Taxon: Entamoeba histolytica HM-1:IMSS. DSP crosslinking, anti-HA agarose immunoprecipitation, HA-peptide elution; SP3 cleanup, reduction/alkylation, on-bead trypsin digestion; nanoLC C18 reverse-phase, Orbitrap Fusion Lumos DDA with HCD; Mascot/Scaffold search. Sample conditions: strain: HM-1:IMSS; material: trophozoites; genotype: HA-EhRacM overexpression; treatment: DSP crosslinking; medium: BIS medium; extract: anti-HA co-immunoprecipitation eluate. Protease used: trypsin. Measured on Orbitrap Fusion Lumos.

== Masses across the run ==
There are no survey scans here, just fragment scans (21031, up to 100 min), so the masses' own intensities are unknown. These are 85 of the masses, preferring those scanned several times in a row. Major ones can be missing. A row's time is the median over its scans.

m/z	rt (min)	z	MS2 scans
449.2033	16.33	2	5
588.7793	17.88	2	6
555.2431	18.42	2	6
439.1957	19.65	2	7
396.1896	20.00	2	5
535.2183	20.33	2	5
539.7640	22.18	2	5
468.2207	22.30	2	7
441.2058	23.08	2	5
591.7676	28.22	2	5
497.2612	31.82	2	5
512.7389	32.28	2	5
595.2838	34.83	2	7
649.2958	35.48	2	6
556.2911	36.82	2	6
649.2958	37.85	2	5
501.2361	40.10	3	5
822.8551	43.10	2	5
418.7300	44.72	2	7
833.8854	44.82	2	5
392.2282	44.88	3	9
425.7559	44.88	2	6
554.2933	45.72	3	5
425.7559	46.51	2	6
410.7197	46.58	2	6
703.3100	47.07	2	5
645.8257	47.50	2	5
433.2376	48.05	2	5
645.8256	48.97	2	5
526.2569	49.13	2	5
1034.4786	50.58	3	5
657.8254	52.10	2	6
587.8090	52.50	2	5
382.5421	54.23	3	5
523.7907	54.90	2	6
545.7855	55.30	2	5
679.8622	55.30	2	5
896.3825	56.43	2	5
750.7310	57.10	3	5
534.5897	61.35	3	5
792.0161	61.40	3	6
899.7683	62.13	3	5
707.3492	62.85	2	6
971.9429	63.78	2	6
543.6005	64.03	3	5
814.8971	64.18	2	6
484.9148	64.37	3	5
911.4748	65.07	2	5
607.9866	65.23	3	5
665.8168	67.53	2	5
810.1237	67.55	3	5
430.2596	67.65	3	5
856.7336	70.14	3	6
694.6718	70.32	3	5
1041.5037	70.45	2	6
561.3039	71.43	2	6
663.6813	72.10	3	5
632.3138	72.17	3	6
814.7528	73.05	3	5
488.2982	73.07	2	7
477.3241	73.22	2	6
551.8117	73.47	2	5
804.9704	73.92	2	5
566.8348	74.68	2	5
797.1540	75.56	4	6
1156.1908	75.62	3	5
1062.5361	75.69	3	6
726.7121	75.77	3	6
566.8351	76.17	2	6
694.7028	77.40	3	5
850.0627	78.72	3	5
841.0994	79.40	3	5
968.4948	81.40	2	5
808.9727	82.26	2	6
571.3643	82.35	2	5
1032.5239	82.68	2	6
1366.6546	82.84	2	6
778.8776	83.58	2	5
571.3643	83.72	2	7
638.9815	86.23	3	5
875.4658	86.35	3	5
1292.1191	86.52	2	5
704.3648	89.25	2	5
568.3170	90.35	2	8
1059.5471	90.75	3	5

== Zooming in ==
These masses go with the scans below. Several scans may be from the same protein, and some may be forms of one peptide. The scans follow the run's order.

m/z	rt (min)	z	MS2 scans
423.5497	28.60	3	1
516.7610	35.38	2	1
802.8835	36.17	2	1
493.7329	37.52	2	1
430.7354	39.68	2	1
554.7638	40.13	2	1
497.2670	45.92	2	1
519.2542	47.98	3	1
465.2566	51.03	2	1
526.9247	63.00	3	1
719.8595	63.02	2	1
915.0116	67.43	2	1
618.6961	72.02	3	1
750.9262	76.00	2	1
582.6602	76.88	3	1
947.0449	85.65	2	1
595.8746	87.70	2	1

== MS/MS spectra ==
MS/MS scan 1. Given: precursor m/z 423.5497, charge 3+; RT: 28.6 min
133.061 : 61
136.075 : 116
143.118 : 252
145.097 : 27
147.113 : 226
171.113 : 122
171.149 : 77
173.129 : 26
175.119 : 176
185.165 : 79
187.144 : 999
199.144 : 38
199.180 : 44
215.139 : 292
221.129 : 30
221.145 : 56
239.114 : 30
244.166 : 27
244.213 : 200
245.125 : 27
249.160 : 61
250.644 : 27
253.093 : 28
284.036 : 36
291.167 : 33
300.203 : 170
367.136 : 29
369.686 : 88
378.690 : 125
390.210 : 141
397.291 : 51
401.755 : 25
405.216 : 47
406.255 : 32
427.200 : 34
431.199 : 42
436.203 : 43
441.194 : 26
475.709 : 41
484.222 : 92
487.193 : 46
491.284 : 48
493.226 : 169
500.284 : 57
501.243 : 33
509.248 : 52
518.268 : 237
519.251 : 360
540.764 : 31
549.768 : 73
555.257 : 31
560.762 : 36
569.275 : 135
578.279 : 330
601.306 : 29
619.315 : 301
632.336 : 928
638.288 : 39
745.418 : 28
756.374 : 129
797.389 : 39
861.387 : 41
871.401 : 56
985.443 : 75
Peak labels: 578.28 is y11^2+ | 619.32 is y6 | 143.12 is a2 | 518.27 is y5 | 175.12 is y1 | 493.23 is y9^2+ | 390.21 is y3 | 569.28 is y11-H2O^2+ | 756.37 is y7 | 378.69 is y7^2+ | 171.11 is b2 | 484.22 is y9-H2O^2+ | 369.69 is y7-H2O^2+ | 985.44 is y9 | 549.77 is y10^2+ | 871.40 is y8 | 436.20 is y8^2+ | 427.20 is y8-H2O^2+ | 501.24 is y5-NH3 | 540.76 is y10-H2O^2+ | 367.14 is NDH internal | 601.31 is y6-H2O
Suggested sequence: LGINDHTGANTR
Est. probability: 0.99
From: Rho guanine nucleotide exchange factor, putative (EHI_039480, C4M8C8)

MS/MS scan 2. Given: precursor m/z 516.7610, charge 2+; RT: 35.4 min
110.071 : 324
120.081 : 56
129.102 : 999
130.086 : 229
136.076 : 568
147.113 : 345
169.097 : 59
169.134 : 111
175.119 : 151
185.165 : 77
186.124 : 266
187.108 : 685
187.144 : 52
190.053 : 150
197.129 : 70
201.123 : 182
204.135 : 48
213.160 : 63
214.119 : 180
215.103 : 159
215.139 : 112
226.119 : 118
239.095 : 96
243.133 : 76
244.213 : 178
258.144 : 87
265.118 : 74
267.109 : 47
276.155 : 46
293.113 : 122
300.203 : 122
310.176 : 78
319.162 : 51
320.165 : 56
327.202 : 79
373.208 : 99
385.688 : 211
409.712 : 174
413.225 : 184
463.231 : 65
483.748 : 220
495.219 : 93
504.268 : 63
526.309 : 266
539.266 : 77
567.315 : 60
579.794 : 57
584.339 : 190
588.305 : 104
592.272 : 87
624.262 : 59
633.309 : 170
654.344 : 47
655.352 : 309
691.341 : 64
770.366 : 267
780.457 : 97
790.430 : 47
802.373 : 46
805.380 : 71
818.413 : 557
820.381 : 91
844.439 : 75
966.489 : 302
Peak labels: 187.11 is a2 | 136.08 is imm. Y | 818.41 is y6 | 110.07 is imm. H | 655.35 is y5 | 526.31 is y4 | 413.23 is y3 | 409.71 is y6^2+ | 215.10 is b2 | 175.12 is y1
Suggested sequence: DVYEIHTR
Est. probability: 0.99
From: Rho guanine nucleotide exchange factor, putative (EHI_039480, C4M8C8)
Likely co-fragmented peptide: KNVLEPVHEEVEK (3+), giving 147.11 is y1 | 276.16 is y2 | 504.27 is y4 | 584.34 is b5 | 633.31 is y5 | 770.37 is y6 | 780.46 is b7 | 966.49 is y8

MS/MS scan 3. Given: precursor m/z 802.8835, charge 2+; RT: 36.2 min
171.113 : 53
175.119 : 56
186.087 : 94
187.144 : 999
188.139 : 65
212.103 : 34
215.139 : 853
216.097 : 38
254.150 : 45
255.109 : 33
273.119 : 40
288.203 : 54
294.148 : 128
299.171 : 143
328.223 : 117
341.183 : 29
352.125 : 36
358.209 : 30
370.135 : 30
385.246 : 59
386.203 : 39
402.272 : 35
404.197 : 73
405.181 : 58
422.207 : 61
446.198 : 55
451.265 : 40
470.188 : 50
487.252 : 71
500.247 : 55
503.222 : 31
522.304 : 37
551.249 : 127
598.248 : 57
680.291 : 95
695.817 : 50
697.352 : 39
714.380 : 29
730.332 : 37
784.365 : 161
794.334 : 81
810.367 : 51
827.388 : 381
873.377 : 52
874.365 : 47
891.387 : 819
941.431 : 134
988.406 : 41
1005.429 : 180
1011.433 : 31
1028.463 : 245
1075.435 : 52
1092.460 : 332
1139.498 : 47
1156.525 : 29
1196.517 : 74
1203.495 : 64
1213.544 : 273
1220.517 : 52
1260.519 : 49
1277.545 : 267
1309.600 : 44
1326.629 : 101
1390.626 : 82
Peak labels: 187.14 is a2 | 215.14 is b2 | 891.39 is y7 | 827.39 is y7-CH4SO | 1092.46 is y9 | 1213.54 is y11-CH4SO | 1277.55 is y11 | 1028.46 is y9-CH4SO | 1005.43 is y8 | 299.17 is LGQ internal | 941.43 is y8-CH4SO | 294.15 is y2 | 551.25 is y4 | 328.22 is b3 | 1326.63 is y12-CH4SO | 680.29 is y5 | 186.09 is GQ internal | 1390.63 is y12 | 794.33 is y6 | 404.20 is y3-H2O | 487.25 is y4-CH4SO | 1203.50 is y10-NH3 | 422.21 is y3 | 385.25 is b4 | 405.18 is y3-NH3 | 598.25 is PNEEQ internal | 446.20 is y7^2+ | 171.11 is LG internal | 1075.44 is y9-NH3 | 1220.52 is y10 | 873.38 is y7-H2O | 470.19 is PNEE internal | 695.82 is y12^2+ | 1260.52 is y11-NH3 | 874.37 is y7-NH3 | 988.41 is y8-NH3 | 273.12 is GQS internal | 697.35 is b7-NH3 | 386.20 is LGQS internal | 216.10 is QS internal | 730.33 is y6-CH4SO | 212.10 is NP internal | 255.11 is GQS-H2O internal | 503.22 is y8^2+ | 358.21 is y3-CH4SO | 1156.53 is y10-CH4SO | 714.38 is b7
Suggested sequence: TLLGQSNPNEEQM(ox)K
Est. probability: 0.99
From: Rho guanine nucleotide exchange factor, putative (EHI_039480, C4M8C8)

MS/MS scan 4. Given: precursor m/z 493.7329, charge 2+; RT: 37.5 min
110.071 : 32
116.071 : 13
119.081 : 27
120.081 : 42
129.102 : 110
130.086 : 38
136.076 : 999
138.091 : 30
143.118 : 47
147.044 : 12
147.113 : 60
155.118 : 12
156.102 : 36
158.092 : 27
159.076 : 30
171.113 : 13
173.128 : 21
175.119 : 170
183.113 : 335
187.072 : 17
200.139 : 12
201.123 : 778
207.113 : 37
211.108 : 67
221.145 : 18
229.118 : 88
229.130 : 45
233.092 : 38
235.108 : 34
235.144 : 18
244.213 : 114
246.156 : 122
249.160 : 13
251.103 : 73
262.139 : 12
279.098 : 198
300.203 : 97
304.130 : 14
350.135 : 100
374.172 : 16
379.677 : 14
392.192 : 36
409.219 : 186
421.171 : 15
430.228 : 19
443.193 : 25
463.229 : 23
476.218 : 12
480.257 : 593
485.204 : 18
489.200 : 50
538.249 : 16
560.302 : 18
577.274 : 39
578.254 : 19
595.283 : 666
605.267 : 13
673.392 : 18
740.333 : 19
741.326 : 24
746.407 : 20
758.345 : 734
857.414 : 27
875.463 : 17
Peak labels: 136.08 is imm. Y | 201.12 is a2 | 758.35 is y6 | 595.28 is y5 | 480.26 is y4 | 279.10 is YD internal | 409.22 is y3 | 175.12 is y1 | 246.16 is y2 | 350.14 is YDA internal | 229.12 is b2 | 251.10 is YD-CO internal | 211.11 is b2-H2O | 489.20 is b4-H2O | 229.13 is y2-NH3 | 577.27 is y5-H2O | 207.11 is AY-CO internal | 392.19 is y3-NH3 | 235.11 is AY internal | 159.08 is DA-CO internal | 857.41 is y7 | 158.09 is y1-NH3 | 741.33 is y6-NH3 | 463.23 is y4-NH3 | 740.33 is y6-H2O | 187.07 is DA internal | 374.17 is b3-H2O | 421.17 is DAYA internal | 379.68 is y6^2+
Suggested sequence: EVYDAYAR
Est. probability: 0.99
From: Rho guanine nucleotide exchange factor, putative (EHI_039480, C4M8C8)

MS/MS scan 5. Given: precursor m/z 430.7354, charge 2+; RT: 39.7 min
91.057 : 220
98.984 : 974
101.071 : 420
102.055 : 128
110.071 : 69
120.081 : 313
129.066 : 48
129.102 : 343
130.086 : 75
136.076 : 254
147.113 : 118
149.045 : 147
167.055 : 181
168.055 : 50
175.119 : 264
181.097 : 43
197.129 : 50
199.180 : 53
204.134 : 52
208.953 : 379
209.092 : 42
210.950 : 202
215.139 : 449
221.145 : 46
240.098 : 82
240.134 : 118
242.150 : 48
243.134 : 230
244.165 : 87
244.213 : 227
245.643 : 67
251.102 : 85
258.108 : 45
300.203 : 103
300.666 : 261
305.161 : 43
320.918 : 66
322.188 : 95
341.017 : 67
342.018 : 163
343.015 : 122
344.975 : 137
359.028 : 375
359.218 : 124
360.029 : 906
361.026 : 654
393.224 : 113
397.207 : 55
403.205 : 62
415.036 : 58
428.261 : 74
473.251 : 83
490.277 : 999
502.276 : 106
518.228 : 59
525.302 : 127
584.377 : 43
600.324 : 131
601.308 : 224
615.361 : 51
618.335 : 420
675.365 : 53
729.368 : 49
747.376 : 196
Peak labels: 490.28 is y4 | 215.14 is a2 | 101.07 is imm. Q | 618.34 is y5 | 120.08 is imm. F | 175.12 is y1 | 243.13 is b2 | 601.31 is y5-NH3 | 747.38 is y6 | 102.06 is imm. E | 393.22 is y3 | 322.19 is y2 | 473.25 is y4-NH3 | 245.64 is y4^2+ | 729.37 is y6-H2O | 305.16 is y2-NH3
Suggested sequence: LEQPAFR
Est. probability: 0.99
From: Rho guanine nucleotide exchange factor, putative (EHI_039480, C4M8C8)

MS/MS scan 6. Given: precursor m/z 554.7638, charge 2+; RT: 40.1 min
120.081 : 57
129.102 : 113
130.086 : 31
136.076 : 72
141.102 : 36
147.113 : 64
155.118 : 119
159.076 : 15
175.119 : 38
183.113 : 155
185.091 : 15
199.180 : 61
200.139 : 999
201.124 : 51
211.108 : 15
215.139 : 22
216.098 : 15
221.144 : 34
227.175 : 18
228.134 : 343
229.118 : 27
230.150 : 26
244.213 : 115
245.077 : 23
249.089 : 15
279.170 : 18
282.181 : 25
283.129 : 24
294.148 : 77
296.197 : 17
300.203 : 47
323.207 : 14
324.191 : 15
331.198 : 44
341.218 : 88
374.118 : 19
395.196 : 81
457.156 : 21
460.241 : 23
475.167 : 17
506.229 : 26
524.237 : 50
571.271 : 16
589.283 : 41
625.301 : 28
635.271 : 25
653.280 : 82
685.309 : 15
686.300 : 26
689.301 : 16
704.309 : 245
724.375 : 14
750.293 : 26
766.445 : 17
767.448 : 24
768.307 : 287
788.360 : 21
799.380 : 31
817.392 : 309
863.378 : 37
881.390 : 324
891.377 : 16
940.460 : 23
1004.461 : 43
Peak labels: 200.14 is a2 | 228.13 is b2 | 881.39 is y7 | 817.39 is y7-CH4SO | 768.31 is y6 | 704.31 is y6-CH4SO | 129.10 is y1-H2O | 341.22 is b3 | 653.28 is y5 | 395.20 is y3 | 294.15 is y2 | 147.11 is y1 | 199.18 is LI-CO internal | 201.12 is ID-CO internal | 524.24 is y4 | 331.20 is y3-CH4SO | 589.28 is y5-CH4SO | 863.38 is y7-H2O | 130.09 is y1-NH3 | 229.12 is ID internal | 750.29 is y6-H2O | 230.15 is y2-CH4SO | 506.23 is y4-H2O | 635.27 is y5-H2O | 245.08 is DE internal | 460.24 is y4-CH4SO | 374.12 is DEE internal | 227.18 is LI internal | 475.17 is DEET internal | 324.19 is b3-NH3 | 211.11 is b2-NH3 | 249.09 is TM(ox) internal | 323.21 is b3-H2O
Suggested sequence: NLIDEETM(ox)K
Est. probability: 0.99
From: Glucose-6-phosphate isomerase (EHI_047730, A0A8U0WP53)

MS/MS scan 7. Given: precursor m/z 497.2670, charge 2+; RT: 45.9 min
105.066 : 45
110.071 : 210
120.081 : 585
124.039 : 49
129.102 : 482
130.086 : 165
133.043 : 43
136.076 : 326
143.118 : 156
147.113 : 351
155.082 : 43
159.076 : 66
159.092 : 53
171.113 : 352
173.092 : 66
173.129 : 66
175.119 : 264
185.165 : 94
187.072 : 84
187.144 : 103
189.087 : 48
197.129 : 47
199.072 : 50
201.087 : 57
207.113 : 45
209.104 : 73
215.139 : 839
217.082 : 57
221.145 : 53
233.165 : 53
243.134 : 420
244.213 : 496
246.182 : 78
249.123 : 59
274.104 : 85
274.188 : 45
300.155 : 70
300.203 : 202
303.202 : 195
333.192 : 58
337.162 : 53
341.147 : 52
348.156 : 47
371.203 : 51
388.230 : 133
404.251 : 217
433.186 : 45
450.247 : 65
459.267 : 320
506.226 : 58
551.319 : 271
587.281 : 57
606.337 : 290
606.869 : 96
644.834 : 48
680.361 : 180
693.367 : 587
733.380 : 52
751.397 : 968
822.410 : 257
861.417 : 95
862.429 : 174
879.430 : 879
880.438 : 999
Peak labels: 880.44 is y8 | 751.40 is y7 | 215.14 is a2 | 120.08 is imm. F | 129.10 is y1-H2O | 243.13 is b2 | 147.11 is y1 | 551.32 is y5 | 404.25 is y4 | 303.20 is y3 | 680.36 is y6 | 862.43 is y8-H2O | 130.09 is y1-NH3 | 246.18 is y2 | 159.08 is TG internal | 173.09 is EA-CO internal | 249.12 is FT internal | 201.09 is EA internal | 348.16 is AEF internal
Suggested sequence: IEAEFTGVK
Est. probability: 0.99
From: Glucose-6-phosphate isomerase (EHI_047730, A0A8U0WP53)

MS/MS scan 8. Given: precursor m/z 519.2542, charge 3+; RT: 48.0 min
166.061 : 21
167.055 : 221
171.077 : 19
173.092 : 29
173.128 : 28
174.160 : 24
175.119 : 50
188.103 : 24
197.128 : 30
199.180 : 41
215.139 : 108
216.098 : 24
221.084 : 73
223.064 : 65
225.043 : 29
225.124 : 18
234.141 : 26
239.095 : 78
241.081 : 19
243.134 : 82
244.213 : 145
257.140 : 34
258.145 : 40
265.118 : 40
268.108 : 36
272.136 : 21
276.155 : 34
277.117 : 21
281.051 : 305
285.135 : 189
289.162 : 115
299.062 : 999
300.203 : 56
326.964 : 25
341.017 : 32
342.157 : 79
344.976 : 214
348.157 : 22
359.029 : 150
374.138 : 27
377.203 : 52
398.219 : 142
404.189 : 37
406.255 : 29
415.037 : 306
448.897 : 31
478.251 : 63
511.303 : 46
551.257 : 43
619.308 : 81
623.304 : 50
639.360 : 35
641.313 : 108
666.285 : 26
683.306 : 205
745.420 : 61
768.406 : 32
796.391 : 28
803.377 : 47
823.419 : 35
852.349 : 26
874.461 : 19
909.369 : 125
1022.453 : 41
Peak labels: 285.14 is b2 | 398.22 is b3 | 641.31 is y5 | 478.25 is y4 | 377.20 is y3 | 623.30 is y5-H2O | 511.30 is b4 | 258.15 is y2-H2O | 639.36 is b5 | 276.16 is y2 | 257.14 is a2 | 768.41 is b6
Suggested sequence: FHIIQEM(ox)YTTEK
Est. probability: 0.99
From: Rho guanine nucleotide exchange factor, putative (EHI_039480, C4M8C8)

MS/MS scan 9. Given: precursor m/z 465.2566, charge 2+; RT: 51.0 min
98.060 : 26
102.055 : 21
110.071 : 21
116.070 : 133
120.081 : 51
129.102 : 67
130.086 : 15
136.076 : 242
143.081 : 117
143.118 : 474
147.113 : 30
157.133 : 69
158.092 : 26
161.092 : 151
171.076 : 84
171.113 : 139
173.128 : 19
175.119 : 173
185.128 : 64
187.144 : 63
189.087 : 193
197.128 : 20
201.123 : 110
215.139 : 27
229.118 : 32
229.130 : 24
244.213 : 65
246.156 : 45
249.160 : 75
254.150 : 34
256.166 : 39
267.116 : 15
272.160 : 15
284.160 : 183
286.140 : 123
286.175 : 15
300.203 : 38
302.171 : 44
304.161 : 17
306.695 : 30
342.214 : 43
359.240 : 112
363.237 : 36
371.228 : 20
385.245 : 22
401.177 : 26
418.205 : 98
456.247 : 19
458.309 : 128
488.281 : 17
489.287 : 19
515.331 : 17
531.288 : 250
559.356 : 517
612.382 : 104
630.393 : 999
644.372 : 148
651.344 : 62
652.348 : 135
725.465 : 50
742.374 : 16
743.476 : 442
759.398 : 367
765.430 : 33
Peak labels: 143.12 is a2 | 759.40 is y6 | 531.29 is y4 | 175.12 is y1 | 644.37 is y5 | 171.11 is b2 | 286.14 is b3 | 418.21 is y3 | 158.09 is y1-NH3 | 401.18 is y3-NH3 | 102.06 is imm. E | 456.25 is precursor-H2O^2+ | 304.16 is y2 | 742.37 is y6-NH3
Suggested sequence: GLDIINER
Est. probability: 0.99
From: Rho guanine nucleotide exchange factor, putative (EHI_039480, C4M8C8)

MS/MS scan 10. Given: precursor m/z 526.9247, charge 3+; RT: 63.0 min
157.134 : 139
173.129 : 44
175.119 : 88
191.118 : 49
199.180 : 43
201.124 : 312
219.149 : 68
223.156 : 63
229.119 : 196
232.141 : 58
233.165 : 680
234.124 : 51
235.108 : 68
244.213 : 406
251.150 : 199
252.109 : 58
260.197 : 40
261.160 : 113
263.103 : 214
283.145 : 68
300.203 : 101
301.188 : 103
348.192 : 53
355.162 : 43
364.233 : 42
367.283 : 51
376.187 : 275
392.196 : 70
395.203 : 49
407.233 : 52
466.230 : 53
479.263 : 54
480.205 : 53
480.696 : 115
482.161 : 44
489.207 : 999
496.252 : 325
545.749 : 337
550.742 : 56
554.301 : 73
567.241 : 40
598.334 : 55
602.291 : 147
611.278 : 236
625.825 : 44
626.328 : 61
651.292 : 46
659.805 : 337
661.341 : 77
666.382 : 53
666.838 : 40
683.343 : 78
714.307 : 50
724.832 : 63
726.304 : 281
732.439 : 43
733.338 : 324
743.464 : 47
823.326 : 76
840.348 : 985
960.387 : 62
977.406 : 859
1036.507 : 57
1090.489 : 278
Peak labels: 489.21 is y8^2+ | 840.35 is y7 | 977.41 is y8 | 233.17 is a2 | 545.75 is y9^2+ | 659.81 is y11^2+ | 496.25 is y4 | 733.34 is y12^2+ | 201.12 is DI-CO internal | 726.30 is y6 | 1090.49 is y9 | 376.19 is b3 | 611.28 is y5 | 263.10 is FD internal | 251.15 is LH internal | 229.12 is DI internal | 602.29 is y10^2+ | 480.70 is y8-NH3^2+ | 261.16 is b2 | 175.12 is y1 | 823.33 is y7-NH3 | 235.11 is FD-CO internal | 724.83 is y12-NH3^2+ | 223.16 is LH-CO internal | 960.39 is y8-NH3 | 252.11 is HN internal | 232.14 is y2 | 479.26 is DILH internal | 480.21 is y8-H2O^2+ | 348.19 is a3 | 395.20 is y3 | 651.29 is y11-NH3^2+ | 482.16 is HNDD internal | 364.23 is ILH internal
Suggested sequence: IFDILHNDDTYGR
Est. probability: 0.99
From: Rho guanine nucleotide exchange factor, putative (EHI_039480, C4M8C8)

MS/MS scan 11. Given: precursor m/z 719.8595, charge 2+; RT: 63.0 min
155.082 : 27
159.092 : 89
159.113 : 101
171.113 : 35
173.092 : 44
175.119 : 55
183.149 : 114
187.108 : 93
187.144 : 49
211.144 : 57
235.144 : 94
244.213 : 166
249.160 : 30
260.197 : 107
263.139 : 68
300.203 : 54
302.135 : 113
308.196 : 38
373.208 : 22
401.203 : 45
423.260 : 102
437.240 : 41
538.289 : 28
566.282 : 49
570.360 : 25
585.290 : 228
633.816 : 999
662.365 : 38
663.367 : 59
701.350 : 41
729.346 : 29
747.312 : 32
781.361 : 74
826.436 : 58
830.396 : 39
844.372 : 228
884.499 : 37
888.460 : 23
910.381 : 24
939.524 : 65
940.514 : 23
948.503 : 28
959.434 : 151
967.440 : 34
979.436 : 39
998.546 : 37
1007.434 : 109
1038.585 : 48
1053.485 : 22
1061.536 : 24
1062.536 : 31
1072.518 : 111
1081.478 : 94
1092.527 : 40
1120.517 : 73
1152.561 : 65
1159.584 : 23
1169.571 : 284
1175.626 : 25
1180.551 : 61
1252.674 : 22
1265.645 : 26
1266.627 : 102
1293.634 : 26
Peak labels: 633.82 is y10^2+ | 1169.57 is y9 | 585.29 is y9^2+ | 959.43 is y7 | 183.15 is PI-CO internal | 1072.52 is y8 | 260.20 is y2 | 1266.63 is y10 | 423.26 is y3 | 211.14 is PI internal | 566.28 is PPIEE internal | 173.09 is b2 | 437.24 is PPIE internal | 701.35 is y5 | 830.40 is y6 | 308.20 is PPI internal | 729.35 is PPIEEY internal | 538.29 is y4 | 155.08 is b2-H2O
Suggested sequence: ATPPIEEYDYLK
Est. probability: 0.99
From: Rho guanine nucleotide exchange factor, putative (EHI_039480, C4M8C8)

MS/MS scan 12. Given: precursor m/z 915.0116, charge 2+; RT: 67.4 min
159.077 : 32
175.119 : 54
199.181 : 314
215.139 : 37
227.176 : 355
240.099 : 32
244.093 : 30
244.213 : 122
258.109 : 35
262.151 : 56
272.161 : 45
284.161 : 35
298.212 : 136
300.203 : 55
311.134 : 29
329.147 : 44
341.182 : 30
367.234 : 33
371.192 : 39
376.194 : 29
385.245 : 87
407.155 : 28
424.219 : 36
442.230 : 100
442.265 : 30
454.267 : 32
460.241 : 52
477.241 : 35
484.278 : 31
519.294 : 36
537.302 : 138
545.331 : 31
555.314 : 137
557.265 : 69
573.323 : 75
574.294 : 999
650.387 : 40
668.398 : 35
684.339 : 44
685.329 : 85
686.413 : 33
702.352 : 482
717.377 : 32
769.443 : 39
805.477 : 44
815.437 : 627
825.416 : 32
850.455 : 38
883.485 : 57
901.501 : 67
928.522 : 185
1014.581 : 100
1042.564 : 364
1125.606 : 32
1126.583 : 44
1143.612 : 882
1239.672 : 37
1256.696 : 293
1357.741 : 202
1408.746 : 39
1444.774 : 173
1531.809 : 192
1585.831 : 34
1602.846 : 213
Peak labels: 574.29 is y5 | 1143.61 is y10 | 815.44 is y7 | 702.35 is y6 | 1042.56 is y9 | 227.18 is b2 | 199.18 is a2 | 1256.70 is y11 | 1602.85 is y15 | 1357.74 is y12 | 1531.81 is y14 | 928.52 is y8 | 1444.77 is y13 | 555.31 is b6-H2O | 298.21 is b3 | 1014.58 is b10 | 385.25 is b4 | 685.33 is y6-NH3 | 573.32 is b6 | 557.27 is y5-NH3 | 901.50 is b9 | 883.49 is b9-H2O | 262.15 is y2 | 175.12 is y1 | 272.16 is LAS internal | 684.34 is y6-H2O | 1126.58 is y10-NH3 | 769.44 is b8-H2O | 1239.67 is y11-NH3 | 215.14 is TI internal | 477.24 is y4 | 668.40 is b7-H2O | 1585.83 is y15-NH3 | 367.23 is b4-H2O | 686.41 is b7 | 159.08 is AS internal | 454.27 is b5-H2O | 1125.61 is y10-H2O | 545.33 is a6 | 442.27 is ITNI internal | 376.19 is y3
Suggested sequence: ILASSTITNIIQPTNSR
Est. probability: 0.99
From: Rho guanine nucleotide exchange factor, putative (EHI_039480, C4M8C8)

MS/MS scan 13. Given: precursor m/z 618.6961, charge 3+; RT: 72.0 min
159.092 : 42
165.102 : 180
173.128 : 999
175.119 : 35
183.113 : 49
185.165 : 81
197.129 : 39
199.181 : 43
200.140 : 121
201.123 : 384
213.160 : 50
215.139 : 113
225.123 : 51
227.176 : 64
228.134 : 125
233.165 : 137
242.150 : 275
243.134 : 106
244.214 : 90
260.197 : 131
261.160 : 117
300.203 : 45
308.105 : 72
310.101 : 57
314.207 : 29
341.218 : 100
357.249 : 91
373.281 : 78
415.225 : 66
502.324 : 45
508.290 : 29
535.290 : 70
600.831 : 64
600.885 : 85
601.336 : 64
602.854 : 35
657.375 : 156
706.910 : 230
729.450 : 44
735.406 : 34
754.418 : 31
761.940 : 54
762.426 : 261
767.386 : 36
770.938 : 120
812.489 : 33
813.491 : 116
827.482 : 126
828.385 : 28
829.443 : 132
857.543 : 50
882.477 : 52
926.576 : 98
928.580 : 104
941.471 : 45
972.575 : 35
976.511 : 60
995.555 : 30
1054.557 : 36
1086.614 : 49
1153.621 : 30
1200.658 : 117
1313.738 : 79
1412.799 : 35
Peak labels: 173.13 is a2 | 201.12 is b2 | 242.15 is IQ internal | 762.43 is y13-NH3^2+ | 706.91 is y12^2+ | 657.38 is y11^2+ | 260.20 is y2 | 827.48 is y14^2+ | 228.13 is QV internal | 200.14 is QV-CO internal | 770.94 is y13^2+ | 1200.66 is y10 | 215.14 is IE-CO internal | 243.13 is IE internal | 341.22 is IQV internal | 185.17 is VL-CO internal | 1313.74 is y11 | 373.28 is y3 | 601.34 is y10^2+ isotope | 600.83 is y10^2+ | 227.18 is II internal | 761.94 is y13-H2O^2+ | 225.12 is IE-H2O internal | 857.54 is y7 | 213.16 is VL internal | 1086.61 is y9 | 183.11 is b2-H2O | 502.32 is y4 | 729.45 is y6 | 199.18 is II-CO internal | 972.58 is y8 | 1412.80 is y12 | 314.21 is b3
Suggested sequence: SIIQVLNNDKNIELLK
Est. probability: 0.99
From: Rho guanine nucleotide exchange factor, putative (EHI_039480, C4M8C8)

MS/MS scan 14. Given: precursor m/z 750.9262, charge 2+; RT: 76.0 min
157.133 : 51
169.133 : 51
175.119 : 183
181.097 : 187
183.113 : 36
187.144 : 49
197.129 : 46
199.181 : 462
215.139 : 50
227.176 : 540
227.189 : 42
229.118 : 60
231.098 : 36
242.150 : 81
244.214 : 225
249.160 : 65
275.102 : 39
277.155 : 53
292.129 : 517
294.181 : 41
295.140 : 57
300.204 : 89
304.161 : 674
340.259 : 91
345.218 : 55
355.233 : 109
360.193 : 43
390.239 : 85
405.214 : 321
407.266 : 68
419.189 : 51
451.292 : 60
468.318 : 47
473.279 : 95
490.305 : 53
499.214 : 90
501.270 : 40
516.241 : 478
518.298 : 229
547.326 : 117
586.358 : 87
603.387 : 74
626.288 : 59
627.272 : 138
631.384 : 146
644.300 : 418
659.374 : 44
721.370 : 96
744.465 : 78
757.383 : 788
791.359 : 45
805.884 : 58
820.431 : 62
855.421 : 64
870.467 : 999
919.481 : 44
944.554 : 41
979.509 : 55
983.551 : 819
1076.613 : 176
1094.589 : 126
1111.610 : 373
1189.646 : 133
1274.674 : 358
Peak labels: 870.47 is y7 | 983.55 is y8 | 757.38 is y6 | 304.16 is y2 | 227.18 is b2 | 292.13 is YQ internal | 516.24 is y4 | 199.18 is a2 | 644.30 is y5 | 1111.61 is y9 | 1274.67 is y10 | 405.21 is LYQ internal | 518.30 is b4 | 175.12 is y1 | 631.38 is b5 | 627.27 is y5-NH3 | 1094.59 is y9-NH3 | 355.23 is QLL internal | 340.26 is LLI internal | 499.21 is y4-NH3 | 390.24 is b3 | 242.15 is QL internal | 744.47 is b6 | 603.39 is a5 | 249.16 is LY-CO internal | 626.29 is y5-H2O | 490.31 is a4 | 277.16 is LY internal | 419.19 is y3 | 468.32 is QLLI internal | 501.27 is b4-NH3
Suggested sequence: LLYQLLIQPDER
Est. probability: 0.99
From: Rho guanine nucleotide exchange factor, putative (EHI_039480, C4M8C8)

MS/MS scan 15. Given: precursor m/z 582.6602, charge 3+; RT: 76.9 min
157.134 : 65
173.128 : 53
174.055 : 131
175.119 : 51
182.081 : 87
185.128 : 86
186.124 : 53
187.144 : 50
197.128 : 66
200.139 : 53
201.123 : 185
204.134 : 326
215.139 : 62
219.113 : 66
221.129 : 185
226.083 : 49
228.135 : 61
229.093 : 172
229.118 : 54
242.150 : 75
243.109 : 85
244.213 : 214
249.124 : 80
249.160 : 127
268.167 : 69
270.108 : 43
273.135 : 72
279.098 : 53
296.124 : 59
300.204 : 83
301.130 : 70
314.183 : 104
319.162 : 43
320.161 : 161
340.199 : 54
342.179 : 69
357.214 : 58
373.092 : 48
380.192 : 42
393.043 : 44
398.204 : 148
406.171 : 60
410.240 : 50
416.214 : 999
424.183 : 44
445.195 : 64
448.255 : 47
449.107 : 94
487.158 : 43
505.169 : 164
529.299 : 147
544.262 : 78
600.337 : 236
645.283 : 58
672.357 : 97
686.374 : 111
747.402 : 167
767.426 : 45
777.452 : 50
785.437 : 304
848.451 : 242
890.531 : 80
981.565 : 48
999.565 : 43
Peak labels: 416.21 is y4 | 204.13 is y2 | 785.44 is b7 | 848.45 is y8 | 600.34 is y6 | 201.12 is DI-CO internal | 221.13 is TF-CO internal | 747.40 is y7 | 320.16 is TFA internal | 398.20 is y4-H2O | 529.30 is y5 | 686.37 is b6 | 185.13 is AI internal | 249.12 is TF internal | 197.13 is IT-H2O internal | 219.11 is FA internal | 157.13 is AI-CO internal | 445.20 is DITD internal | 215.14 is IT internal | 357.21 is b3 | 229.12 is DI internal | 186.12 is y2-H2O | 187.14 is IT-CO internal | 981.57 is b9-H2O | 767.43 is b7-H2O | 319.16 is y3 | 270.11 is PDG internal | 999.57 is b9
Suggested sequence: IKDITDVITFAIPDGK
Est. probability: 0.99
From: Rho guanine nucleotide exchange factor, putative (EHI_039480, C4M8C8)

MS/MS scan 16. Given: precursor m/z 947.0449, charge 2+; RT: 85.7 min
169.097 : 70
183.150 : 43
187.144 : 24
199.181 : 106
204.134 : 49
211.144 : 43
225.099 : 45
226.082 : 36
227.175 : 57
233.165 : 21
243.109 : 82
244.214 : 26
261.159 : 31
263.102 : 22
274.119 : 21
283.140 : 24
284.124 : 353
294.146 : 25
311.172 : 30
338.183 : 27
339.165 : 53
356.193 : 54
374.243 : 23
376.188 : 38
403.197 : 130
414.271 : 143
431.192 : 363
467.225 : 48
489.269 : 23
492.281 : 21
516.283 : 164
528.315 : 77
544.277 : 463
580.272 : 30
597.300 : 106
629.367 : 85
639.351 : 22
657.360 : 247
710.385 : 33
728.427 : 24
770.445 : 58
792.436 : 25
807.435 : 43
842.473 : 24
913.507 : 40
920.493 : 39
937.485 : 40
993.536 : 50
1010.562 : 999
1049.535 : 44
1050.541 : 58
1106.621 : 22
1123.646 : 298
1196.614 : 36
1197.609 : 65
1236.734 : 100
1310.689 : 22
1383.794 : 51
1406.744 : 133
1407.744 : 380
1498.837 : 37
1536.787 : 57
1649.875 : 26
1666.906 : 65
Peak labels: 1010.56 is y10 | 544.28 is PADFI internal | 431.19 is PADF internal | 284.12 is PAD internal | 1123.65 is y11 | 657.36 is b6 | 414.27 is y4 | 199.18 is a2 | 597.30 is PANSLN internal | 1236.73 is y12 | 629.37 is a6 | 528.32 is y5 | 169.10 is PA internal | 1666.91 is y16 | 770.45 is b7 | 227.18 is b2 | 1383.79 is y13 | 993.54 is y10-NH3 | 204.13 is y2 | 211.14 is IP internal | 183.15 is IP-CO internal | 913.51 is y9 | 376.19 is DFI internal | 1498.84 is y14 | 261.16 is FI internal | 1649.88 is y16-NH3 | 842.47 is y8 | 728.43 is y7 | 283.14 is PAN internal | 374.24 is FII internal | 489.27 is DFII internal | 263.10 is DF internal | 639.35 is b6-H2O | 1106.62 is y11-NH3 | 233.17 is FI-CO internal | 492.28 is b5-H2O
Suggested sequence: LIPADFIIPANSLNPIGK
Est. probability: 0.99
From: Glucose-6-phosphate isomerase (EHI_047730, A0A8U0WP53)

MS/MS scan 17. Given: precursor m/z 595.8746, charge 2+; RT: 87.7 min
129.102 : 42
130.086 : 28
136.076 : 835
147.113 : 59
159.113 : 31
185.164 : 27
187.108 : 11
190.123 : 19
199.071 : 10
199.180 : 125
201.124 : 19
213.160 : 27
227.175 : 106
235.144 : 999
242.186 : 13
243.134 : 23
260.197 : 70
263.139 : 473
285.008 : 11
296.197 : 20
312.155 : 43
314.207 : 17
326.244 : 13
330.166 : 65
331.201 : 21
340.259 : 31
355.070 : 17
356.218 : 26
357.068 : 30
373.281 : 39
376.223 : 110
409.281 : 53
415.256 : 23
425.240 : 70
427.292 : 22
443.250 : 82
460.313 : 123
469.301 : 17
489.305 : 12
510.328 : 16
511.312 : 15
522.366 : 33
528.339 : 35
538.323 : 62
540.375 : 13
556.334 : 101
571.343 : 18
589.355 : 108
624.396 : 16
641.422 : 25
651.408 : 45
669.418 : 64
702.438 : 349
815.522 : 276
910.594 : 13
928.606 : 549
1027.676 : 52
Peak labels: 235.14 is a2 | 136.08 is imm. Y | 928.61 is y8 | 263.14 is b2 | 702.44 is y6 | 815.52 is y7 | 199.18 is LL-CO internal | 460.31 is y4 | 376.22 is b3 | 589.36 is y5 | 227.18 is LL internal | 443.25 is LLES internal | 260.20 is y2 | 330.17 is LES internal | 147.11 is y1 | 1027.68 is y9 | 312.16 is LES-H2O internal | 129.10 is y1-H2O | 373.28 is y3 | 340.26 is LLL internal | 130.09 is y1-NH3 | 185.16 is VL-CO internal | 213.16 is VL internal | 356.22 is LLE internal | 243.13 is LE internal | 296.20 is SLL-H2O internal | 201.12 is SL internal | 571.34 is y5-H2O | 469.30 is LLLE internal | 314.21 is SLL internal | 326.24 is VLL internal | 910.59 is y8-H2O | 242.19 is y2-H2O | 489.31 is b4
Suggested sequence: YVLLLESLLK
Est. probability: 0.99
From: Rho guanine nucleotide exchange factor, putative (EHI_039480, C4M8C8)

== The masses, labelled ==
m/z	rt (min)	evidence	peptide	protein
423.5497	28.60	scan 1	LGINDHTGANTR	Rho guanine nucleotide exchange factor, putative (C4M8C8)
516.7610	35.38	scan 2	DVYEIHTR	Rho guanine nucleotide exchange factor, putative (C4M8C8)
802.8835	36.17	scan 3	TLLGQSNPNEEQM(ox)K	Rho guanine nucleotide exchange factor, putative (C4M8C8)
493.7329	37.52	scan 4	EVYDAYAR	Rho guanine nucleotide exchange factor, putative (C4M8C8)
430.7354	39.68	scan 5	LEQPAFR	Rho guanine nucleotide exchange factor, putative (C4M8C8)
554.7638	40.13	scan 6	NLIDEETM(ox)K	Glucose-6-phosphate isomerase (A0A8U0WP53)
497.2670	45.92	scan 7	IEAEFTGVK	Glucose-6-phosphate isomerase (A0A8U0WP53)
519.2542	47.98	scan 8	FHIIQEM(ox)YTTEK	Rho guanine nucleotide exchange factor, putative (C4M8C8)
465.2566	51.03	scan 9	GLDIINER	Rho guanine nucleotide exchange factor, putative (C4M8C8)
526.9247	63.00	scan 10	IFDILHNDDTYGR	Rho guanine nucleotide exchange factor, putative (C4M8C8)
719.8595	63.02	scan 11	ATPPIEEYDYLK	Rho guanine nucleotide exchange factor, putative (C4M8C8)
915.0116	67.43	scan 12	ILASSTITNIIQPTNSR	Rho guanine nucleotide exchange factor, putative (C4M8C8)
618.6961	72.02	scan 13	SIIQVLNNDKNIELLK	Rho guanine nucleotide exchange factor, putative (C4M8C8)
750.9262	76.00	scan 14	LLYQLLIQPDER	Rho guanine nucleotide exchange factor, putative (C4M8C8)
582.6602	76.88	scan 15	IKDITDVITFAIPDGK	Rho guanine nucleotide exchange factor, putative (C4M8C8)
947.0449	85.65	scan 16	LIPADFIIPANSLNPIGK	Glucose-6-phosphate isomerase (A0A8U0WP53)
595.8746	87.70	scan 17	YVLLLESLLK	Rho guanine nucleotide exchange factor, putative (C4M8C8)

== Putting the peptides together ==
- Scans 1, 2, 3, 4, 5, 8, 9, 10, 11, 12, 13, 14, 15 and 17: 14 peptides of Rho guanine nucleotide exchange factor, putative (EHI_039480, C4M8C8). These scans cover residues 24-51, 164-180, 212-223, 392-407, 457-468, 502-515, 528-539, 573-580, 612-619, 667-688 and 792-807 of its 835 residues.
- Scans 6, 7 and 16: 3 peptides of Glucose-6-phosphate isomerase (EHI_047730, A0A8U0WP53). These scans cover residues 51-59, 74-82 and 394-411 of its 546 residues.